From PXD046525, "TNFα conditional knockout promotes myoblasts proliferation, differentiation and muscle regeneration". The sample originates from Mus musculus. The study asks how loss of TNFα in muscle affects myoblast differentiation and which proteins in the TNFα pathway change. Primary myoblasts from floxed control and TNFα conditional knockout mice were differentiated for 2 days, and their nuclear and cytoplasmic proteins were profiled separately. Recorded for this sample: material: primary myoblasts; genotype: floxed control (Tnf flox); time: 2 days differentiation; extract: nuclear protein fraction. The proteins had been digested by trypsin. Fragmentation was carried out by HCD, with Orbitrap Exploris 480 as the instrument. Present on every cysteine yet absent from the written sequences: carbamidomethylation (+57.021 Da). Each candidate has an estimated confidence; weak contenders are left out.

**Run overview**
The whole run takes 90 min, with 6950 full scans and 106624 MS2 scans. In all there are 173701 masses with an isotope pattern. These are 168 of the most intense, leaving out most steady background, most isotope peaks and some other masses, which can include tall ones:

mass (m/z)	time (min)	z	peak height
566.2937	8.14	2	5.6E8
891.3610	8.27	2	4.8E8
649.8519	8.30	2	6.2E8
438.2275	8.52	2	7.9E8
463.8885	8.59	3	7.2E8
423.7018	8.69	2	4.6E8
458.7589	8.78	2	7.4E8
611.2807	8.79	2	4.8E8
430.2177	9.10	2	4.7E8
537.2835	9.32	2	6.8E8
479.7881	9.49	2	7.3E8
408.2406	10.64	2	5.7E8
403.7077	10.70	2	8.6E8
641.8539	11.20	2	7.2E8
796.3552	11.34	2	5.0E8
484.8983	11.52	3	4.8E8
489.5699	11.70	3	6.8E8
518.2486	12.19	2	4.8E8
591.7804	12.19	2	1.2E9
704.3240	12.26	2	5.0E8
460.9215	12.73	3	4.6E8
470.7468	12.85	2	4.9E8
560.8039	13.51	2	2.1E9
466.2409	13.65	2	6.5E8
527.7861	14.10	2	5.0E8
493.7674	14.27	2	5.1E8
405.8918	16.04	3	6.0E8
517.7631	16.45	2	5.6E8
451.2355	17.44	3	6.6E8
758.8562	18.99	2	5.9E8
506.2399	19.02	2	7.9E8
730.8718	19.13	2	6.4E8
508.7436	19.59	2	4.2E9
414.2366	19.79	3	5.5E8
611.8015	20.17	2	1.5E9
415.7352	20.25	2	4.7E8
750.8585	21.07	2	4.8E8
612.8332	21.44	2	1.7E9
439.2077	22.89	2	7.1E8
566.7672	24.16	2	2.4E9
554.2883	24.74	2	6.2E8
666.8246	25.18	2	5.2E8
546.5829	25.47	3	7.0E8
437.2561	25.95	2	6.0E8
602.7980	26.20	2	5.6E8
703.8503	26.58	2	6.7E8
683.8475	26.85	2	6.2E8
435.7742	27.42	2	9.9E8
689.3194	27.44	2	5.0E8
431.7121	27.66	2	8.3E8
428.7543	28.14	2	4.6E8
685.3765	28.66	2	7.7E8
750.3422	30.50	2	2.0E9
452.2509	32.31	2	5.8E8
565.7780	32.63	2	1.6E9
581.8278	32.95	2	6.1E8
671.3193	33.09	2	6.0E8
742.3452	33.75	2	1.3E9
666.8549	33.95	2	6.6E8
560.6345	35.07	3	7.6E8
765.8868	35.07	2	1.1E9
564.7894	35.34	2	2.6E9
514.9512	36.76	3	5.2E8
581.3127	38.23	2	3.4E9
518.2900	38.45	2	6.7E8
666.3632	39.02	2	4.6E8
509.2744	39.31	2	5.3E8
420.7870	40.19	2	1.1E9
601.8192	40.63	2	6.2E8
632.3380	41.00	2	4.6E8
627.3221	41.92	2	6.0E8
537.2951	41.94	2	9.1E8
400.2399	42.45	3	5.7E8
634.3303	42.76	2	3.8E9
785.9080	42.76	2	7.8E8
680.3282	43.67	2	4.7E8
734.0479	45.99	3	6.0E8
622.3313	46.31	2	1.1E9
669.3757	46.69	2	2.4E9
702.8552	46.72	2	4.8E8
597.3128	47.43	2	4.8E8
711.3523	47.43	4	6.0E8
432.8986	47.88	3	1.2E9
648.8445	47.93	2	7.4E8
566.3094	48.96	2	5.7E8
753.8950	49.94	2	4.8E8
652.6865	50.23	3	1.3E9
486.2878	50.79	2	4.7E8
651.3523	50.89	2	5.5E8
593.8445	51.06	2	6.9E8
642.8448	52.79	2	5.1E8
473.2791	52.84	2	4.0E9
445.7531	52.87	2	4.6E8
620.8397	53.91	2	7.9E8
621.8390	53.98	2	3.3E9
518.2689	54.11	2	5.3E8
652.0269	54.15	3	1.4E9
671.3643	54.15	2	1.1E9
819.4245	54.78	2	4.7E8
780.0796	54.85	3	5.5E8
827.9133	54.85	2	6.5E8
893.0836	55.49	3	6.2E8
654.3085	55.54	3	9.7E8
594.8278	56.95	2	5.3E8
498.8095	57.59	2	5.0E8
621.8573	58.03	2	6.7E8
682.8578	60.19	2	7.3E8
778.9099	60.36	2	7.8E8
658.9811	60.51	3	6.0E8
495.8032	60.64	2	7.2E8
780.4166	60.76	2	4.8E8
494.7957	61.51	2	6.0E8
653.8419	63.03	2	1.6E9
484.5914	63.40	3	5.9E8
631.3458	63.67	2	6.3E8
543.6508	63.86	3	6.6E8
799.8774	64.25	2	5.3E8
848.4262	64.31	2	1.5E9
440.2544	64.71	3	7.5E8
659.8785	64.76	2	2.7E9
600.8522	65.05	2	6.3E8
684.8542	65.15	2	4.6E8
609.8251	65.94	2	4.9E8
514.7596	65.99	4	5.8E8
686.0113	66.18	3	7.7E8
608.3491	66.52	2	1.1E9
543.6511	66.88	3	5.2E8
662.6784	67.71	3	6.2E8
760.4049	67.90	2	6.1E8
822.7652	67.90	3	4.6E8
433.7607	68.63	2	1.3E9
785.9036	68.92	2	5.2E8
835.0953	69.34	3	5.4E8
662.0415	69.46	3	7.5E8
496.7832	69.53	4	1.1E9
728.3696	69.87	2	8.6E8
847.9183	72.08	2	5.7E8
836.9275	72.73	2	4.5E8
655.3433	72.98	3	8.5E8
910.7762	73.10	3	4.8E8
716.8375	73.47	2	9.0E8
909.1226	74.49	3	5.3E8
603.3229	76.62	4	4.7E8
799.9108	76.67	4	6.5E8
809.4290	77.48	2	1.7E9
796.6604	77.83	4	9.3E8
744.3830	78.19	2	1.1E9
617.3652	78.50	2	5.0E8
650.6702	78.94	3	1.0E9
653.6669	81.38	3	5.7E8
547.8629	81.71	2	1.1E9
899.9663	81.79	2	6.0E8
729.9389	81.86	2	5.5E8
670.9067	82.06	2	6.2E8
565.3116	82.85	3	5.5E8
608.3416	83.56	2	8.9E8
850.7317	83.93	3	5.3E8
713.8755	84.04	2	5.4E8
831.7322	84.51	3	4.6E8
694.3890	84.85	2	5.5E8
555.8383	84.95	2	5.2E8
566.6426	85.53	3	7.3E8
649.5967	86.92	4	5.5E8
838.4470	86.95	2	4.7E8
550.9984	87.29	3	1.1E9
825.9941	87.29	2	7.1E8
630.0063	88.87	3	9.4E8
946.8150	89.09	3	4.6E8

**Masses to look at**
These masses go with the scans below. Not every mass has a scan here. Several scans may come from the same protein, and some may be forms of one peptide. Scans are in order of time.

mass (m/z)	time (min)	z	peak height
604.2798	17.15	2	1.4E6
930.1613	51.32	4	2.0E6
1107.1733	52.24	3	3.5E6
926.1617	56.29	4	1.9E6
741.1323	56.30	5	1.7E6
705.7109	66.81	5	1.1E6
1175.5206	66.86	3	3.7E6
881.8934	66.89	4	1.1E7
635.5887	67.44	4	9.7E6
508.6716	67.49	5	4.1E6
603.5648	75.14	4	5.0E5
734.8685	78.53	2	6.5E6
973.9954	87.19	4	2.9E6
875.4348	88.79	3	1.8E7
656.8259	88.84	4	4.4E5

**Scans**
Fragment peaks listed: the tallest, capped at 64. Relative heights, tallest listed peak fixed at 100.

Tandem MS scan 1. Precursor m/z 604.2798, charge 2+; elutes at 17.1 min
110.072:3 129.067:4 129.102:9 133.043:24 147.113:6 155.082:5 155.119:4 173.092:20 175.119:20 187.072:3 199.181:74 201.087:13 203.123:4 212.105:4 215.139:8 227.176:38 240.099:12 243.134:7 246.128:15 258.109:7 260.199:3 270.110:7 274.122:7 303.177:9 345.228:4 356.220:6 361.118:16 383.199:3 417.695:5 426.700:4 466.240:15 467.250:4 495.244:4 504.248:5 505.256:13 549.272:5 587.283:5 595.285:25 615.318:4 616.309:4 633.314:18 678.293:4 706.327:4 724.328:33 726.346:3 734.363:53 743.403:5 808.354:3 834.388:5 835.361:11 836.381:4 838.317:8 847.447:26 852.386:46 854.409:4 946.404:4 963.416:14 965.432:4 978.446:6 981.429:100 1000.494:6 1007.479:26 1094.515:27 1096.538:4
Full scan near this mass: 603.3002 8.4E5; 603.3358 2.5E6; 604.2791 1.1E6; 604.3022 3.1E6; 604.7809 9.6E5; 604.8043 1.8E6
Candidates, best first: {"AECLTQCAVR": "99%"}
Protein: Prolyl 3-hydroxylase 3 (P3h3, Q8CG70)
Peak identities:
110.072 3 ?
129.067 4 ?
129.102 9 ?
133.043 24 imm. C(cam)
147.113 6 ?
155.082 5 ?
155.119 4 ?
173.092 20 a(2)
175.119 20 y(1)
187.072 3 ?
199.181 74 ?
201.087 13 b(2)
203.123 4 ?
212.105 4 ?
215.139 8 ?
227.176 38 ?
240.099 12 ?
243.134 7 ?
246.128 15 ?
258.109 7 ?
260.199 3 ?
270.110 7 ?
274.122 7 ?
303.177 9 ?
345.228 4 y(3)
356.220 6 ?
361.118 16 b(3)
383.199 3 ?
417.695 5 ?
426.700 4 ?
466.240 15 ?
467.250 4 ?
495.244 4 ?
504.248 5 y(8)++
505.256 13 y(4)
549.272 5 ?
587.283 5 ?
595.285 25 ?
615.318 4 ?
616.309 4 ?
633.314 18 y(5)
678.293 4 ?
706.327 4 ?
724.328 33 ?
726.346 3 ?
734.363 53 y(6)
743.403 5 ?
808.354 3 ?
834.388 5 ?
835.361 11 ?
836.381 4 ?
838.317 8 ?
847.447 26 y(7)
852.386 46 ?
854.409 4 ?
946.404 4 ?
963.416 14 ?
965.432 4 ?
978.446 6 ?
981.429 100 ?
1000.494 6 ?
1007.479 26 y(8)
1094.515 27 ?
1096.538 4 ?

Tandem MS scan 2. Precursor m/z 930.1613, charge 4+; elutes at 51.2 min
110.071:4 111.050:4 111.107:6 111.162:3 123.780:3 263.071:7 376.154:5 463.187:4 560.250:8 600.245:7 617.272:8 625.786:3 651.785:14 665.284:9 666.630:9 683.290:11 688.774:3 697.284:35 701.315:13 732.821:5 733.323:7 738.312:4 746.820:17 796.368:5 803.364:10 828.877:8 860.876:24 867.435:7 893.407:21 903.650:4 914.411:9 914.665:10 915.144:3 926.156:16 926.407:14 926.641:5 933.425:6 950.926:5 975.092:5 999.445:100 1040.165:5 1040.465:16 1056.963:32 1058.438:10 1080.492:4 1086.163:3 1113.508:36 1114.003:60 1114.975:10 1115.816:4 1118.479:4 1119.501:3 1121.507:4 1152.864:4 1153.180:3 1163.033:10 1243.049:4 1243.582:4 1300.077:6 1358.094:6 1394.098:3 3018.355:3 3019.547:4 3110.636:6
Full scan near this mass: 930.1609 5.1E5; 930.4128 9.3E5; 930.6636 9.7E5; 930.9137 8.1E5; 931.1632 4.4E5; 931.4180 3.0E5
Candidates, best first: {"M[+15.9949]DLSHPVHADNCVLDPDTGECWREPPAYTYR": "99%"}
Protein: Prolyl 3-hydroxylase 3 (P3h3, Q8CG70)
Peak identities:
110.071 4 imm. H
111.050 4 ?
111.107 6 ?
111.162 3 ?
123.780 3 ?
263.071 7 b(2)
376.154 5 b(3)
463.187 4 b(4)
560.250 8 b(10)++
600.245 7 b(5)
617.272 8 b(11)++
625.786 3 ?
651.785 14 ?
665.284 9 ?
666.630 9 y(16)+++
683.290 11 ?
688.774 3 b(12)-NH3++
697.284 35 ?
701.315 13 ?
732.821 5 ?
733.323 7 ?
738.312 4 b(13)-NH3++
746.820 17 b(13)++
796.368 5 b(7)
803.364 10 b(14)++
828.877 8 ?
860.876 24 b(15)++
867.435 7 y(7)
893.407 21 y(14)++
903.650 4 ?
914.411 9 ?
914.665 10 ?
915.144 3 ?
926.156 16 ?
926.407 14 ?
926.641 5 ?
933.425 6 b(8)
950.926 5 y(15)++
975.092 5 ?
999.445 100 y(16)++
1040.165 5 ?
1040.465 16 ?
1056.963 32 y(17)++
1058.438 10 ?
1080.492 4 ?
1086.163 3 ?
1113.508 36 y(18)++
1114.003 60 y(18)++ isotope
1114.975 10 ?
1115.816 4 ?
1118.479 4 ?
1119.501 3 b(10)
1121.507 4 ?
1152.864 4 ?
1153.180 3 ?
1163.033 10 y(19)++
1243.049 4 y(20)++
1243.582 4 ?
1300.077 6 y(21)++
1358.094 6 ?
1394.098 3 ?
3018.355 3 ?
3019.547 4 ?
3110.636 6 ?

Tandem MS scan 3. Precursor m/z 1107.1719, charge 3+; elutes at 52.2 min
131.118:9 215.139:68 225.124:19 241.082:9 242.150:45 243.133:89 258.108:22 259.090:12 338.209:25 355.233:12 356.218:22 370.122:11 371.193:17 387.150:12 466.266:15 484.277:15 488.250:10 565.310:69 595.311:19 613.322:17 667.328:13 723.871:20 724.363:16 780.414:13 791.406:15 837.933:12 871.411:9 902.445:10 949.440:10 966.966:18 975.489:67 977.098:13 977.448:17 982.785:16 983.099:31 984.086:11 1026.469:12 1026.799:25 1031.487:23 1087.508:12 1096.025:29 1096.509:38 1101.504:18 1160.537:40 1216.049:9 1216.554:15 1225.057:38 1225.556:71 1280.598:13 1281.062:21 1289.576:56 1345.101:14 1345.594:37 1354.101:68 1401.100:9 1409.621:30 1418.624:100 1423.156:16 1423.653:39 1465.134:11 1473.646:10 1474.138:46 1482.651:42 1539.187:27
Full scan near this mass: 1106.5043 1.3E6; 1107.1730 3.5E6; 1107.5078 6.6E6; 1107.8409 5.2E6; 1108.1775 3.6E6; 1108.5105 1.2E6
Candidates, best first: {"ELLQEEEEEEEEEDILSRDPSPEPPSHK": "99%"}
Protein: Prolyl 3-hydroxylase 3 (P3h3, Q8CG70)
Peak identities:
131.118 9 ?
215.139 68 a(2)
225.124 19 b(2)-H2O
241.082 9 ?
242.150 45 int. LQ
243.133 89 b(2)
258.108 22 int. QE
259.090 12 ?
338.209 25 b(3)-H2O
355.233 12 int. LLQ
356.218 22 b(3)
370.122 11 ?
371.193 17 int. LQE
387.150 12 int. QEE
466.266 15 b(4)-H2O
484.277 15 b(4)
488.250 10 y(9)++
565.310 69 y(5)
595.311 19 b(5)-H2O
613.322 17 b(5)
667.328 13 y(12)++
723.871 20 y(13)++
724.363 16 b(6)-H2O
780.414 13 y(14)++
791.406 15 y(7)
837.933 12 y(15)++
871.411 9 b(7)
902.445 10 y(16)++
949.440 10 ?
966.966 18 y(17)++
975.489 67 y(9)
977.098 13 ?
977.448 17 ?
982.785 16 ?
983.099 31 ?
984.086 11 ?
1026.469 12 y(26)+++
1026.799 25 y(26)+++ isotope
1031.487 23 y(18)++
1087.508 12 y(19)-NH3++
1096.025 29 y(19)++
1096.509 38 ?
1101.504 18 precursor-NH3+++
1160.537 40 y(20)++
1216.049 9 y(21)-H2O++
1216.554 15 y(21)-NH3++
1225.057 38 y(21)++
1225.556 71 y(21)++ isotope
1280.598 13 ?
1281.062 21 y(22)-NH3++
1289.576 56 y(22)++
1345.101 14 y(23)-H2O++
1345.594 37 y(23)-NH3++
1354.101 68 y(23)++
1401.100 9 ?
1409.621 30 y(24)-H2O++
1418.624 100 y(24)++
1423.156 16 ?
1423.653 39 ?
1465.134 11 ?
1473.646 10 y(25)-H2O++
1474.138 46 y(25)-NH3++
1482.651 42 y(25)++
1539.187 27 y(26)++

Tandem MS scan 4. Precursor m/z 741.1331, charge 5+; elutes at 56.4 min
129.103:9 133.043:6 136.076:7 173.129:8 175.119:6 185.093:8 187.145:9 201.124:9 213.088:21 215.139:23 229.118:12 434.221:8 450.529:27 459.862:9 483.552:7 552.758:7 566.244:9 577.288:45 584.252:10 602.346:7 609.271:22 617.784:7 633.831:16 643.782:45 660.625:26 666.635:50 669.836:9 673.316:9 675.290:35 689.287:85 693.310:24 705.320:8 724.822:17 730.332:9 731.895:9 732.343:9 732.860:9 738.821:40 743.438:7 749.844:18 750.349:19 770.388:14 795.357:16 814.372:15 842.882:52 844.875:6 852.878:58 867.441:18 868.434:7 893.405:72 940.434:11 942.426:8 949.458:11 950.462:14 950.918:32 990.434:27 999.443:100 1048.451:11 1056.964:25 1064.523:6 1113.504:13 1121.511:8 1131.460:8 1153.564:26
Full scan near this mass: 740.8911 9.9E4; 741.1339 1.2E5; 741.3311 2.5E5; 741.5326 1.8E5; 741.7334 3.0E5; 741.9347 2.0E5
Compared with scan 2, this peptide measures about 15.99 Da lighter. Shared peaks include that scan's y(7), y(14)++, y(15)++, y(16)++, y(16)+++, y(17)++ and y(18)++. Moved by the same mass, divided by the ion's charge: scan 2's b(5) to 584.252, b(11)++ to 609.271, b(13)++ to 738.821, b(14)++ to 795.357, b(15)++ to 852.878.
Candidates, best first: {"MDLSHPVHADNCVLDPDTGECWREPPAYTYR": "99%"}
Protein: Prolyl 3-hydroxylase 3 (P3h3, Q8CG70)
Peak identities:
129.103 9 ?
133.043 6 imm. C(cam)
136.076 7 imm. Y
173.129 8 int. LS-CO
175.119 6 y(1)
185.093 8 int. DP-CO
187.145 9 ?
201.124 9 int. LS
213.088 21 int. DP
215.139 23 ?
229.118 12 int. DL
434.221 8 y(7)++
450.529 27 ?
459.862 9 b(12)+++
483.552 7 ?
552.758 7 ?
566.244 9 b(5)-H2O
577.288 45 ?
584.252 10 b(5)
602.346 7 ?
609.271 22 b(11)++
617.784 7 ?
633.831 16 ?
643.782 45 ?
660.625 26 ?
666.635 50 y(16)+++
669.836 9 y(10)++
673.316 9 ?
675.290 35 ?
689.287 85 b(12)++
693.310 24 ?
705.320 8 ?
724.822 17 ?
730.332 9 ?
731.895 9 ?
732.343 9 ?
732.860 9 ?
738.821 40 b(13)++
743.438 7 ?
749.844 18 y(11)++
750.349 19 y(11)++ isotope
770.388 14 y(6)
795.357 16 b(14)++
814.372 15 y(12)++
842.882 52 y(13)++
844.875 6 ?
852.878 58 b(15)++
867.441 18 y(7)
868.434 7 ?
893.405 72 y(14)++
940.434 11 ?
942.426 8 ?
949.458 11 ?
950.462 14 ?
950.918 32 y(15)++
990.434 27 y(16)-H2O++
999.443 100 y(16)++
1048.451 11 y(17)-NH3++
1056.964 25 y(17)++
1064.523 6 ?
1113.504 13 y(18)++
1121.511 8 ?
1131.460 8 ?
1153.564 26 ?

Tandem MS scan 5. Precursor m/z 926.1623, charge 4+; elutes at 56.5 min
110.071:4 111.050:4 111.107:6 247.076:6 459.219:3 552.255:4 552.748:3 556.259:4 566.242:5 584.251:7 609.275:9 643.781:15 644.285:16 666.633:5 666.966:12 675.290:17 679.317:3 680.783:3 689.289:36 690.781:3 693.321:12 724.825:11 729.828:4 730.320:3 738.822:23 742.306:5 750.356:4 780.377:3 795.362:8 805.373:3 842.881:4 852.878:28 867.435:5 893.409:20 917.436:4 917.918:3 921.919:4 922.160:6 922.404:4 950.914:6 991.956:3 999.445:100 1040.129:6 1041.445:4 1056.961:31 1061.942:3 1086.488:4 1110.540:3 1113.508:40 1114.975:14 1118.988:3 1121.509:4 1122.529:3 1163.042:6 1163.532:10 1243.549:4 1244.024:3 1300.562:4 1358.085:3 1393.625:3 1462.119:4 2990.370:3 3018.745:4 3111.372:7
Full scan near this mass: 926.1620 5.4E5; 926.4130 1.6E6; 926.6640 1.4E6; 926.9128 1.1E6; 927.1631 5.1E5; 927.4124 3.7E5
Same neutral mass as scan 4, in a different charge state and at about the same time. The peaks in common include scan 4's y(7), y(13)++, y(14)++, y(15)++, y(16)++, y(16)+++, y(17)++ and y(18)++.
Candidates, best first: {"MDLSHPVHADNCVLDPDTGECWREPPAYTYR": "90%"}
Protein: Prolyl 3-hydroxylase 3 (P3h3, Q8CG70)
Peak identities:
110.071 4 imm. H
111.050 4 ?
111.107 6 ?
247.076 6 b(2)
459.219 3 b(8)++
552.255 4 b(10)++
552.748 3 ?
556.259 4 a(5)
566.242 5 b(5)-H2O
584.251 7 b(5)
609.275 9 b(11)++
643.781 15 ?
644.285 16 ?
666.633 5 y(16)+++
666.966 12 y(16)+++ isotope
675.290 17 ?
679.317 3 ?
680.783 3 b(12)-NH3++
689.289 36 b(12)++
690.781 3 ?
693.321 12 int. PPAYTY
724.825 11 ?
729.828 4 b(13)-H2O++
730.320 3 b(13)-NH3++
738.822 23 b(13)++
742.306 5 ?
750.356 4 ?
780.377 3 b(7)
795.362 8 b(14)++
805.373 3 y(12)-H2O++
842.881 4 y(13)++
852.878 28 b(15)++
867.435 5 y(7)
893.409 20 y(14)++
917.436 4 b(8)
917.918 3 ?
921.919 4 precursor-NH3++++
922.160 6 ?
922.404 4 ?
950.914 6 y(15)++
991.956 3 ?
999.445 100 y(16)++
1040.129 6 y(26)+++
1041.445 4 ?
1056.961 31 y(17)++
1061.942 3 ?
1086.488 4 ?
1110.540 3 ?
1113.508 40 y(18)++
1114.975 14 ?
1118.988 3 ?
1121.509 4 ?
1122.529 3 ?
1163.042 6 y(19)++
1163.532 10 ?
1243.549 4 ?
1244.024 3 ?
1300.562 4 ?
1358.085 3 ?
1393.625 3 ?
1462.119 4 ?
2990.370 3 ?
3018.745 4 ?
3111.372 7 ?

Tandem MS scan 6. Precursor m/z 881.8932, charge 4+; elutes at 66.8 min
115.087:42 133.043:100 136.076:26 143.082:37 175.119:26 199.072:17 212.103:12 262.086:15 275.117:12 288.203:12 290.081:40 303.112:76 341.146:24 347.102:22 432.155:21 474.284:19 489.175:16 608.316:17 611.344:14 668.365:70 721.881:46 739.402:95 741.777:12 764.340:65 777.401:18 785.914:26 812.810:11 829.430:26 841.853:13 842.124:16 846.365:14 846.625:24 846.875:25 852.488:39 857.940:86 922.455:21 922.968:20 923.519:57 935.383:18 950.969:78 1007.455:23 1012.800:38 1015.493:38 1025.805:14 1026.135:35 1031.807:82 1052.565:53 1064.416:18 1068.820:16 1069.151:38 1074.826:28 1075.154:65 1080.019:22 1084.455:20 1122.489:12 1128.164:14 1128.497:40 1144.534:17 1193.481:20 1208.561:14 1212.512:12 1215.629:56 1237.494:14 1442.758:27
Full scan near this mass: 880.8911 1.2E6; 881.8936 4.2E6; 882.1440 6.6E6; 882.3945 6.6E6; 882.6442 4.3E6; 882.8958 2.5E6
Candidates, best first: {"AACEGPEEHQGAEEEGEGSQGGLYEAIAGHWIR": "99%"}
Protein: Prolyl 3-hydroxylase 3 (P3h3, Q8CG70)
Peak identities:
115.087 42 a(2)
133.043 100 imm. C(cam)
136.076 26 imm. Y
143.082 37 b(2)
175.119 26 y(1)
199.072 17 ?
212.103 12 ?
262.086 15 int. CE-CO
275.117 12 a(3)
288.203 12 y(2)
290.081 40 int. CE
303.112 76 b(3)
341.146 24 ?
347.102 22 int. CEG
432.155 21 b(4)
474.284 19 y(3)
489.175 16 b(5)
608.316 17 y(10)++
611.344 14 y(4)
668.365 70 y(5)
721.881 46 y(13)++
739.402 95 y(6)
741.777 12 ?
764.340 65 ?
777.401 18 y(14)-NH3++
785.914 26 y(14)++
812.810 11 b(15)++
829.430 26 y(15)++
841.853 13 ?
842.124 16 ?
846.365 14 ?
846.625 24 ?
846.875 25 ?
852.488 39 y(7)
857.940 86 y(16)++
922.455 21 y(17)++
922.968 20 ?
923.519 57 y(8)
935.383 18 ?
950.969 78 y(18)++
1007.455 23 ?
1012.800 38 y(28)+++
1015.493 38 y(19)++
1025.805 14 ?
1026.135 35 ?
1031.807 82 y(29)+++
1052.565 53 y(9)
1064.416 18 ?
1068.820 16 ?
1069.151 38 ?
1074.826 28 y(30)+++
1075.154 65 y(30)+++ isotope
1080.019 22 y(20)++
1084.455 20 ?
1122.489 12 ?
1128.164 14 y(31)+++
1128.497 40 y(31)+++ isotope
1144.534 17 y(21)++
1193.481 20 ?
1208.561 14 y(23)++
1212.512 12 ?
1215.629 56 y(10)
1237.494 14 b(12)
1442.758 27 y(13)

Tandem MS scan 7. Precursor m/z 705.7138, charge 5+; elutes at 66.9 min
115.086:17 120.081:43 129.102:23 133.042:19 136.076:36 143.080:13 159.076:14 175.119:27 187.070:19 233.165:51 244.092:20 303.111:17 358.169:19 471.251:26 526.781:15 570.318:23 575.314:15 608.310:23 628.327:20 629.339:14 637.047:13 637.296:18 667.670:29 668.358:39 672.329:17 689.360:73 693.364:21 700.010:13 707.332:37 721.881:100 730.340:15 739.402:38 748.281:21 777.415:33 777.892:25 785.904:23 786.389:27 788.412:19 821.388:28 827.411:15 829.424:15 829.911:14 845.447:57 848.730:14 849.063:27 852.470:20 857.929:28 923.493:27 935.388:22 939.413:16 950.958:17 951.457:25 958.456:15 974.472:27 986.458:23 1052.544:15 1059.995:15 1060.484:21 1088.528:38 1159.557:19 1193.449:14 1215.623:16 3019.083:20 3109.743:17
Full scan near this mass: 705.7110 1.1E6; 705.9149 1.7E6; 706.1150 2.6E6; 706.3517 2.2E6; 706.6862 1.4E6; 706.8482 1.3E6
The same neutral mass as scan 6, at another charge and at about the same time. Recurring here: that scan's y(9), y(10), y(10)++, y(13)++, y(14)++, y(15)++, y(16)++ and y(18)++.
Candidates, best first: {"AACEGPEEHQGAEEEGEGSQGGLYEAIAGHWIR": "99%"}
Protein: Prolyl 3-hydroxylase 3 (P3h3, Q8CG70)
Peak identities:
115.086 17 a(2)
120.081 43 ?
129.102 23 ?
133.042 19 imm. C(cam)
136.076 36 imm. Y
143.080 13 b(2)
159.076 14 ?
175.119 27 y(1)
187.070 19 ?
233.165 51 ?
244.092 20 int. GEG
303.111 17 b(3)
358.169 19 ?
471.251 26 ?
526.781 15 y(9)++
570.318 23 ?
575.314 15 ?
608.310 23 y(10)++
628.327 20 ?
629.339 14 ?
637.047 13 ?
637.296 18 ?
667.670 29 ?
668.358 39 y(5)
672.329 17 ?
689.360 73 ?
693.364 21 y(12)++
700.010 13 ?
707.332 37 ?
721.881 100 y(13)++
730.340 15 ?
739.402 38 y(6)
748.281 21 b(14)++
777.415 33 ?
777.892 25 ?
785.904 23 y(14)++
786.389 27 ?
788.412 19 ?
821.388 28 ?
827.411 15 ?
829.424 15 y(15)++
829.911 14 ?
845.447 57 ?
848.730 14 y(24)+++
849.063 27 y(24)+++ isotope
852.470 20 y(7)
857.929 28 y(16)++
923.493 27 ?
935.388 22 ?
939.413 16 ?
950.958 17 y(18)++
951.457 25 y(18)++ isotope
958.456 15 ?
974.472 27 ?
986.458 23 ?
1052.544 15 y(9)
1059.995 15 ?
1060.484 21 ?
1088.528 38 ?
1159.557 19 ?
1193.449 14 ?
1215.623 16 y(10)
3019.083 20 ?
3109.743 17 ?

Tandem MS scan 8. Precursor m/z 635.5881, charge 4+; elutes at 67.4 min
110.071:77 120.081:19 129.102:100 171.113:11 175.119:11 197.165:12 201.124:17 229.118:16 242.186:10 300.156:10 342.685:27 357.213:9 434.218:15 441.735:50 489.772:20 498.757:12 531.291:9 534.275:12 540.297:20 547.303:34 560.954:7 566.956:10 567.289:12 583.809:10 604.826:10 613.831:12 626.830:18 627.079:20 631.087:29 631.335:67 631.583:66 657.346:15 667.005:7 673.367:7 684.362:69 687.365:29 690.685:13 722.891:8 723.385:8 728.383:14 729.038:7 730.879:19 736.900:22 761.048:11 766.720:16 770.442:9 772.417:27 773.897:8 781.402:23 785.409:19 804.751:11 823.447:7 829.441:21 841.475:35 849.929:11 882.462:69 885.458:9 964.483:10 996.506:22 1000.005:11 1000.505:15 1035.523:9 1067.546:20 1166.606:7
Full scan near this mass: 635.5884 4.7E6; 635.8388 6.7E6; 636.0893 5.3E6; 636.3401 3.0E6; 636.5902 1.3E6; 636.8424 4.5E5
Candidates, best first: {"KLDLAASAAHTFFVANPTHLQMR": "99%"}
Protein: Prolyl 3-hydroxylase 3 (P3h3, Q8CG70)
Peak identities:
110.071 77 imm. H
120.081 19 imm. F
129.102 100 ?
171.113 11 int. VA
175.119 11 y(1)
197.165 12 ?
201.124 17 int. LD-CO
229.118 16 int. LD
242.186 10 b(2)
300.156 10 int. DLA
342.685 27 y(5)++
357.213 9 b(3)
434.218 15 y(3)
441.735 50 y(7)++
489.772 20 b(10)++
498.757 12 y(8)++
531.291 9 b(11)-H2O++
534.275 12 y(9)++
540.297 20 b(11)++
547.303 34 y(4)
560.954 7 ?
566.956 10 y(14)+++
567.289 12 y(14)+++ isotope
583.809 10 y(10)++
604.826 10 b(12)-H2O++
613.831 12 b(12)++
626.830 18 ?
627.079 20 ?
631.087 29 precursor-H2O++++
631.335 67 precursor-NH3++++
631.583 66 precursor-NH3++++ isotope
657.346 15 y(11)++
667.005 7 y(18)+++
673.367 7 ?
684.362 69 y(5)
687.365 29 b(13)++
690.685 13 y(19)+++
722.891 8 ?
723.385 8 ?
728.383 14 y(20)+++
729.038 7 ?
730.879 19 y(12)++
736.900 22 b(14)++
761.048 11 ?
766.720 16 y(21)+++
770.442 9 b(8)
772.417 27 b(15)++
773.897 8 ?
781.402 23 y(13)++
785.409 19 y(6)
804.751 11 ?
823.447 7 ?
829.441 21 b(16)++
841.475 35 b(9)
849.929 11 y(14)++
882.462 69 y(7)
885.458 9 y(15)++
964.483 10 y(17)++
996.506 22 y(8)
1000.005 11 y(18)++
1000.505 15 y(18)++ isotope
1035.523 9 y(19)++
1067.546 20 y(9)
1166.606 7 y(10)

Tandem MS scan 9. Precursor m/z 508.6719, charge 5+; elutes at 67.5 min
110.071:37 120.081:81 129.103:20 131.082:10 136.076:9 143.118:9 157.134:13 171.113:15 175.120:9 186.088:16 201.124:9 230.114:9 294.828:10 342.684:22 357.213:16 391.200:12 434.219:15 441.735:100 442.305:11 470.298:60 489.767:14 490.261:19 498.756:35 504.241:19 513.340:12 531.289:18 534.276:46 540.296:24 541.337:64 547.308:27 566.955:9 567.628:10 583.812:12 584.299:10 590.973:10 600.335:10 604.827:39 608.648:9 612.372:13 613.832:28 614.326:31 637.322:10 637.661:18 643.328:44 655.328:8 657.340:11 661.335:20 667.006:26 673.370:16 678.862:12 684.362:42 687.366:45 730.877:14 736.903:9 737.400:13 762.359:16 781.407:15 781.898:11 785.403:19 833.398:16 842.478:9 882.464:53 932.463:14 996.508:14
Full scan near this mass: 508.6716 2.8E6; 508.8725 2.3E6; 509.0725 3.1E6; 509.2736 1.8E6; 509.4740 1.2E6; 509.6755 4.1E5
Same neutral mass as scan 8, at another charge and at about the same time. The peaks in common include that scan's y(8)++, y(9)++, y(10)++, y(11)++, y(12)++, y(13)++, y(14)+++ and y(18)+++.
Candidates, best first: {"KLDLAASAAHTFFVANPTHLQMR": "99%"}
Protein: Prolyl 3-hydroxylase 3 (P3h3, Q8CG70)
Peak identities:
110.071 37 imm. H
120.081 81 imm. F
129.103 20 ?
131.082 10 ?
136.076 9 ?
143.118 9 int. VA-CO
157.134 13 ?
171.113 15 int. VA
175.120 9 y(1)
186.088 16 int. AN
201.124 9 ?
230.114 9 int. AAS
294.828 10 y(7)+++
342.684 22 y(5)++
357.213 16 b(3)
391.200 12 ?
434.219 15 y(3)
441.735 100 y(7)++
442.305 11 a(4)
470.298 60 b(4)
489.767 14 b(10)++
490.261 19 ?
498.756 35 y(8)++
504.241 19 ?
513.340 12 a(5)
531.289 18 b(11)-H2O++
534.276 46 y(9)++
540.296 24 b(11)++
541.337 64 b(5)
547.308 27 y(4)
566.955 9 y(14)+++
567.628 10 ?
583.812 12 y(10)++
584.299 10 ?
590.973 10 ?
600.335 10 ?
604.827 39 b(12)-H2O++
608.648 9 ?
612.372 13 b(6)
613.832 28 b(12)++
614.326 31 ?
637.322 10 ?
637.661 18 ?
643.328 44 y(17)+++
655.328 8 ?
657.340 11 y(11)++
661.335 20 ?
667.006 26 y(18)+++
673.370 16 ?
678.862 12 b(13)-NH3++
684.362 42 y(5)
687.366 45 b(13)++
730.877 14 y(12)++
736.903 9 b(14)++
737.400 13 b(14)++ isotope
762.359 16 ?
781.407 15 y(13)++
781.898 11 ?
785.403 19 y(6)
833.398 16 ?
842.478 9 ?
882.464 53 y(7)
932.463 14 ?
996.508 14 y(8)

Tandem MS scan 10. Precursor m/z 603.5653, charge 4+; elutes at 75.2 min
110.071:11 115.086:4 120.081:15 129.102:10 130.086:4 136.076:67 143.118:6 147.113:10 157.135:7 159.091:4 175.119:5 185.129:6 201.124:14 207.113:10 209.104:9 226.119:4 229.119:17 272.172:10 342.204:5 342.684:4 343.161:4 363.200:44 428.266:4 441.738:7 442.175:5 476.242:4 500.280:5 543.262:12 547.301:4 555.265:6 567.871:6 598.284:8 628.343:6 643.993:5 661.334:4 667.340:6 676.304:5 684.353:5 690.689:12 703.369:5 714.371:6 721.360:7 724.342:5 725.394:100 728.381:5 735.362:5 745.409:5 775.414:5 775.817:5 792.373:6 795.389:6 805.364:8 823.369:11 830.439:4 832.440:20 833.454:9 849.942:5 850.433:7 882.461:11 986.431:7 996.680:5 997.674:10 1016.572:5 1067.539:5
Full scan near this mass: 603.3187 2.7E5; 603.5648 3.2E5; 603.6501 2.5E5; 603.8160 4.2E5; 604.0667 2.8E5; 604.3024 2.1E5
Against scan 9, the neutral mass is about 128.09 Da lighter. Recurring here: that scan's y(1), y(4), y(5), y(5)++, y(7) and y(7)++. Shifted by that mass, divided by the ion's charge: scan 9's b(3) to 229.119 (b(2) here), b(4) to 342.204 (b(3) here), b(11)++ to 476.242 (b(10)++ here).
Candidates, best first: {"LDLAASAAHTFFVANPTHLQMR": "90%"}
Protein: Prolyl 3-hydroxylase 3 (P3h3, Q8CG70)
Peak identities:
110.071 11 imm. H
115.086 4 ?
120.081 15 imm. F
129.102 10 ?
130.086 4 ?
136.076 67 ?
143.118 6 ?
147.113 10 ?
157.135 7 ?
159.091 4 ?
175.119 5 y(1)
185.129 6 ?
201.124 14 a(2)
207.113 10 ?
209.104 9 ?
226.119 4 ?
229.119 17 b(2)
272.172 10 ?
342.204 5 b(3)
342.684 4 y(5)++
343.161 4 ?
363.200 44 ?
428.266 4 ?
441.738 7 y(7)++
442.175 5 ?
476.242 4 b(10)++
500.280 5 ?
543.262 12 ?
547.301 4 y(4)
555.265 6 ?
567.871 6 ?
598.284 8 ?
628.343 6 ?
643.993 5 ?
661.334 4 ?
667.340 6 y(5)-NH3
676.304 5 ?
684.353 5 y(5)
690.689 12 y(19)+++
703.369 5 ?
714.371 6 ?
721.360 7 ?
724.342 5 ?
725.394 100 ?
728.381 5 y(20)+++
735.362 5 ?
745.409 5 ?
775.414 5 ?
775.817 5 ?
792.373 6 ?
795.389 6 ?
805.364 8 ?
823.369 11 ?
830.439 4 ?
832.440 20 b(9)-H2O
833.454 9 ?
849.942 5 y(14)++
850.433 7 b(9)
882.461 11 y(7)
986.431 7 ?
996.680 5 ?
997.674 10 ?
1016.572 5 ?
1067.539 5 y(9)

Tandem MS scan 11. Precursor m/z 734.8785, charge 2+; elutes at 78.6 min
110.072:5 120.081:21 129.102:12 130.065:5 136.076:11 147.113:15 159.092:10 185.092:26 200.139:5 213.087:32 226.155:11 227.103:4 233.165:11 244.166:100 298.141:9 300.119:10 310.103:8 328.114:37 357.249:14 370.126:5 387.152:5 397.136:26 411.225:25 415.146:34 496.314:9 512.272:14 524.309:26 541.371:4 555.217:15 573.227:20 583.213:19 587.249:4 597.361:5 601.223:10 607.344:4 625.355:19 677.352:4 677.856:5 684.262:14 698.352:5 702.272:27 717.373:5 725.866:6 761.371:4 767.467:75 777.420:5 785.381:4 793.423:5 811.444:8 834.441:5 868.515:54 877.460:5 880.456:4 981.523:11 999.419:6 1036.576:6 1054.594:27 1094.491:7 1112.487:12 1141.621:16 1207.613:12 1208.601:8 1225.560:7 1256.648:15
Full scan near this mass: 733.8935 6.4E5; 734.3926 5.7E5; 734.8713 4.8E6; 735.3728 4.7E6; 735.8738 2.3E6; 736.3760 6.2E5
Candidates, best first: {"DPDSWTPEALIPK": "90%"}
Protein: Prolyl 3-hydroxylase 3 (P3h3, Q8CG70)
Peak identities:
110.072 5 ?
120.081 21 ?
129.102 12 y(1)-H2O
130.065 5 ?
136.076 11 ?
147.113 15 y(1)
159.092 10 imm. W
185.092 26 a(2)
200.139 5 ?
213.087 32 b(2)
226.155 11 y(2)-H2O
227.103 4 int. PE
233.165 11 ?
244.166 100 y(2)
298.141 9 int. PEA
300.119 10 a(3)
310.103 8 b(3)-H2O
328.114 37 b(3)
357.249 14 y(3)
370.126 5 ?
387.152 5 a(4)
397.136 26 b(4)-H2O
411.225 25 int. PEAL
415.146 34 b(4)
496.314 9 ?
512.272 14 ?
524.309 26 int. PEALI
541.371 4 y(5)
555.217 15 ?
573.227 20 a(5)
583.213 19 b(5)-H2O
587.249 4 int. PDSWT
597.361 5 ?
601.223 10 b(5)
607.344 4 ?
625.355 19 ?
677.352 4 y(12)++
677.856 5 y(12)++ isotope
684.262 14 b(6)-H2O
698.352 5 ?
702.272 27 b(6)
717.373 5 ?
725.866 6 precursor-H2O++
761.371 4 ?
767.467 75 y(7)
777.420 5 ?
785.381 4 ?
793.423 5 ?
811.444 8 ?
834.441 5 ?
868.515 54 y(8)
877.460 5 ?
880.456 4 ?
981.523 11 ?
999.419 6 ?
1036.576 6 y(9)-H2O
1054.594 27 y(9)
1094.491 7 b(10)-H2O
1112.487 12 b(10)
1141.621 16 y(10)
1207.613 12 ?
1208.601 8 ?
1225.560 7 ?
1256.648 15 y(11)

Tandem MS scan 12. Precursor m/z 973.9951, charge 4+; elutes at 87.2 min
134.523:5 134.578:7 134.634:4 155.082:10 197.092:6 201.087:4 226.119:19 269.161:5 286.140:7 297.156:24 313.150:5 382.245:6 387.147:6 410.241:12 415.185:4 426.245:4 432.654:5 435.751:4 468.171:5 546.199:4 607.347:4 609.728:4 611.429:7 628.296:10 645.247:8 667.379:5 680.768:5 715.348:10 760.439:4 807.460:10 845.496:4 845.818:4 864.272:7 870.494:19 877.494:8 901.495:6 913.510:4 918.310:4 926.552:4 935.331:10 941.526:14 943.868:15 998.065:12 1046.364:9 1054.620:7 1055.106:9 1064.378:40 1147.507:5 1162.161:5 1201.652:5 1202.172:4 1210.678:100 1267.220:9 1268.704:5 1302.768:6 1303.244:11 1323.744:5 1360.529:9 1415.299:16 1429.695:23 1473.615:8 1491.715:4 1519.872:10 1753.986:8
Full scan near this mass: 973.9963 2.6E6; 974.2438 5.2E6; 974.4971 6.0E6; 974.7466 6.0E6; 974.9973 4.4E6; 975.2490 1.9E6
Candidates, best first: {"QECGASCAAEPGAALPSQLLGAPHPVSGPGVWEPLLLR": "90%"}
Protein: Prolyl 3-hydroxylase 3 (P3h3, Q8CG70)
Peak identities:
134.523 5 ?
134.578 7 ?
134.634 4 ?
155.082 10 int. PG
197.092 6 ?
201.087 4 int. AE
226.119 19 int. PGA
269.161 5 ?
286.140 7 ?
297.156 24 int. PGAA
313.150 5 int. PSQ
382.245 6 ?
387.147 6 ?
410.241 12 int. PGAAL
415.185 4 ?
426.245 4 ?
432.654 5 ?
435.751 4 ?
468.171 5 ?
546.199 4 b(5)
607.347 4 ?
609.728 4 ?
611.429 7 y(5)
628.296 10 ?
645.247 8 ?
667.379 5 ?
680.768 5 ?
715.348 10 ?
760.439 4 y(14)++
807.460 10 y(23)+++
845.496 4 ?
845.818 4 ?
864.272 7 ?
870.494 19 ?
877.494 8 y(16)++
901.495 6 ?
913.510 4 ?
918.310 4 b(9)-NH3
926.552 4 y(7)
935.331 10 b(9)
941.526 14 y(18)++
943.868 15 y(28)+++
998.065 12 y(19)++
1046.364 9 b(10)-H2O
1054.620 7 y(20)++
1055.106 9 ?
1064.378 40 b(10)
1147.507 5 ?
1162.161 5 y(22)++
1201.652 5 ?
1202.172 4 y(23)-NH3++
1210.678 100 y(23)++
1267.220 9 y(24)++
1268.704 5 ?
1302.768 6 ?
1303.244 11 ?
1323.744 5 y(12)
1360.529 9 b(14)
1415.299 16 y(28)++
1429.695 23 ?
1473.615 8 b(15)
1491.715 4 ?
1519.872 10 y(14)
1753.986 8 y(16)

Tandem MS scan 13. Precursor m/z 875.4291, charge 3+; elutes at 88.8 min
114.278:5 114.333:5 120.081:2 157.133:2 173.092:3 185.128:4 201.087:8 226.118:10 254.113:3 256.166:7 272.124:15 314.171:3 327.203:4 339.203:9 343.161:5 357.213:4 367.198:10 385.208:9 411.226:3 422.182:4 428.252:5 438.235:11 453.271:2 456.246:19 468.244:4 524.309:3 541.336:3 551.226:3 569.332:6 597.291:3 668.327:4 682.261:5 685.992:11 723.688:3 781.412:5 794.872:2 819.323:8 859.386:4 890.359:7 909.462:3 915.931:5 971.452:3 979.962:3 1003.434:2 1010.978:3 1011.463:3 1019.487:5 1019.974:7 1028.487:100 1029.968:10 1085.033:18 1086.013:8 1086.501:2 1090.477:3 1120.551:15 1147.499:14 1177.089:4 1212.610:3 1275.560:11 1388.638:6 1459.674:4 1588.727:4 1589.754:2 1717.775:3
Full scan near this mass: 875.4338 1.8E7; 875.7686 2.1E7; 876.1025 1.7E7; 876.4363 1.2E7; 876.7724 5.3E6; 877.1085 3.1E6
Candidates, best first: {"EAALALPQLEEALQGSLAHMESCR": "90%"}
Protein: Prolyl 3-hydroxylase 3 (P3h3, Q8CG70)
Peak identities:
114.278 5 ?
114.333 5 ?
120.081 2 ?
157.133 2 int. AL-CO
173.092 3 a(2)
185.128 4 int. AL
201.087 8 b(2)
226.118 10 int. PQ
254.113 3 b(3)-H2O
256.166 7 int. AAL
272.124 15 b(3)
314.171 3 int. EAL
327.203 4 int. AALA
339.203 9 int. LPQ
343.161 5 ?
357.213 4 a(4)
367.198 10 b(4)-H2O
385.208 9 b(4)
411.226 3 ?
422.182 4 y(3)
428.252 5 a(5)
438.235 11 b(5)-H2O
453.271 2 ?
456.246 19 b(5)
468.244 4 int. PQLE
524.309 3 ?
541.336 3 a(6)
551.226 3 y(4)
569.332 6 b(6)
597.291 3 int. PQLEE
668.327 4 int. PQLEEA
682.261 5 y(5)
685.992 11 ?
723.688 3 ?
781.412 5 ?
794.872 2 y(14)++
819.323 8 y(6)
859.386 4 y(15)++
890.359 7 y(7)
909.462 3 ?
915.931 5 y(16)++
971.452 3 y(17)-NH3++
979.962 3 y(17)++
1003.434 2 y(8)
1010.978 3 ?
1011.463 3 ?
1019.487 5 y(18)-H2O++
1019.974 7 y(18)-NH3++
1028.487 100 y(18)++
1029.968 10 ?
1085.033 18 y(19)++
1086.013 8 ?
1086.501 2 ?
1090.477 3 y(9)
1120.551 15 y(20)++
1147.499 14 y(10)
1177.089 4 y(21)++
1212.610 3 y(22)++
1275.560 11 y(11)
1388.638 6 y(12)
1459.674 4 y(13)
1588.727 4 y(14)
1589.754 2 ?
1717.775 3 y(15)

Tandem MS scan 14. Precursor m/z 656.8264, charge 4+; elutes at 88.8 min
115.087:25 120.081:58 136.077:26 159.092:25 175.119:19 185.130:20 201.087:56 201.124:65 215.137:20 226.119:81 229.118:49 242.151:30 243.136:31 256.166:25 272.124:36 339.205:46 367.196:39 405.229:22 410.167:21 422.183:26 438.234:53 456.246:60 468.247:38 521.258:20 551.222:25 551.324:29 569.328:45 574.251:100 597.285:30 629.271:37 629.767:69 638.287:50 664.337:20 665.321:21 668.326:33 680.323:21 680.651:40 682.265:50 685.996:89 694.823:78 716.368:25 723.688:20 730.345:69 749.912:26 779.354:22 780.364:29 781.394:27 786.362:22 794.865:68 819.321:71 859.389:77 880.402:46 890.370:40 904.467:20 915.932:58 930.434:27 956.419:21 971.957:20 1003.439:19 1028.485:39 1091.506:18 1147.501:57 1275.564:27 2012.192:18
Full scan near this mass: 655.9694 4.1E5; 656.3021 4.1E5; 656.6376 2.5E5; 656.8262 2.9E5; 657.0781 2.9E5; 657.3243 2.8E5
Same neutral mass as scan 13, in a different charge state and at about the same time. Recurring here: scan 13's y(7), y(8), y(10), y(11), y(14)++, y(15)++, y(16)++ and y(18)++.
Candidates, best first: {"EAALALPQLEEALQGSLAHMESCR": "99%"}
Protein: Prolyl 3-hydroxylase 3 (P3h3, Q8CG70)
Peak identities:
115.087 25 ?
120.081 58 ?
136.077 26 ?
159.092 25 ?
175.119 19 y(1)
185.130 20 int. AL
201.087 56 b(2)
201.124 65 int. SL
215.137 20 int. LE-CO
226.119 81 int. PQ
229.118 49 ?
242.151 30 int. QL
243.136 31 int. LE
256.166 25 int. AAL
272.124 36 b(3)
339.205 46 int. LPQ
367.196 39 b(4)-H2O
405.229 22 ?
410.167 21 y(6)++
422.183 26 y(3)
438.234 53 b(5)-H2O
456.246 60 b(5)
468.247 38 int. PQLE
521.258 20 ?
551.222 25 y(4)
551.324 29 b(6)-H2O
569.328 45 b(6)
574.251 100 y(10)++
597.285 30 int. PQLEE
629.271 37 y(11)-H2O++
629.767 69 y(11)-NH3++
638.287 50 y(11)++
664.337 20 ?
665.321 21 ?
668.326 33 int. PQLEEA
680.323 21 ?
680.651 40 ?
682.265 50 y(5)
685.996 89 y(18)+++
694.823 78 y(12)++
716.368 25 ?
723.688 20 y(19)+++
730.345 69 y(13)++
749.912 26 ?
779.354 22 ?
780.364 29 ?
781.394 27 ?
786.362 22 y(14)-NH3++
794.865 68 y(14)++
819.321 71 y(6)
859.389 77 y(15)++
880.402 46 ?
890.370 40 y(7)
904.467 20 ?
915.932 58 y(16)++
930.434 27 ?
956.419 21 ?
971.957 20 ?
1003.439 19 y(8)
1028.485 39 y(18)++
1091.506 18 ?
1147.501 57 y(10)
1275.564 27 y(11)
2012.192 18 ?

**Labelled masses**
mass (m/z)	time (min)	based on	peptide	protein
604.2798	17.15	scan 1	AECLTQCAVR	P3h3
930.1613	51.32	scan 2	M[+15.9949]DLSHPVHADNCVLDPDTGECWREPPAYTYR	P3h3
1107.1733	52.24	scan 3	ELLQEEEEEEEEEDILSRDPSPEPPSHK	P3h3
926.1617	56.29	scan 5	MDLSHPVHADNCVLDPDTGECWREPPAYTYR	P3h3
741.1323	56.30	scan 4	MDLSHPVHADNCVLDPDTGECWREPPAYTYR	P3h3
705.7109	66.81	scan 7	AACEGPEEHQGAEEEGEGSQGGLYEAIAGHWIR	P3h3
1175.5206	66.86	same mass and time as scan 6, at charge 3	AACEGPEEHQGAEEEGEGSQGGLYEAIAGHWIR	P3h3
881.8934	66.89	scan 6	AACEGPEEHQGAEEEGEGSQGGLYEAIAGHWIR	P3h3
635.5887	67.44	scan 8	KLDLAASAAHTFFVANPTHLQMR	P3h3
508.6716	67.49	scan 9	KLDLAASAAHTFFVANPTHLQMR	P3h3
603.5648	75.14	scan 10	LDLAASAAHTFFVANPTHLQMR	P3h3
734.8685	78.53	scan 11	DPDSWTPEALIPK	P3h3
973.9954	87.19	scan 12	QECGASCAAEPGAALPSQLLGAPHPVSGPGVWEPLLLR	P3h3
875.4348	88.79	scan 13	EAALALPQLEEALQGSLAHMESCR	P3h3
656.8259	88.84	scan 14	EAALALPQLEEALQGSLAHMESCR	P3h3

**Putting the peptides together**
- Scans 1, 2, 3, 4, 5, 6, 7, 8, 9, 10, 11, 12, 13 and 14: 9 peptides of Prolyl 3-hydroxylase 3 (P3h3, Q8CG70). These scans cover residues 77-114, 120-129, 167-189, 229-285, 399-411, 573-603 and 685-712 of its 732 residues.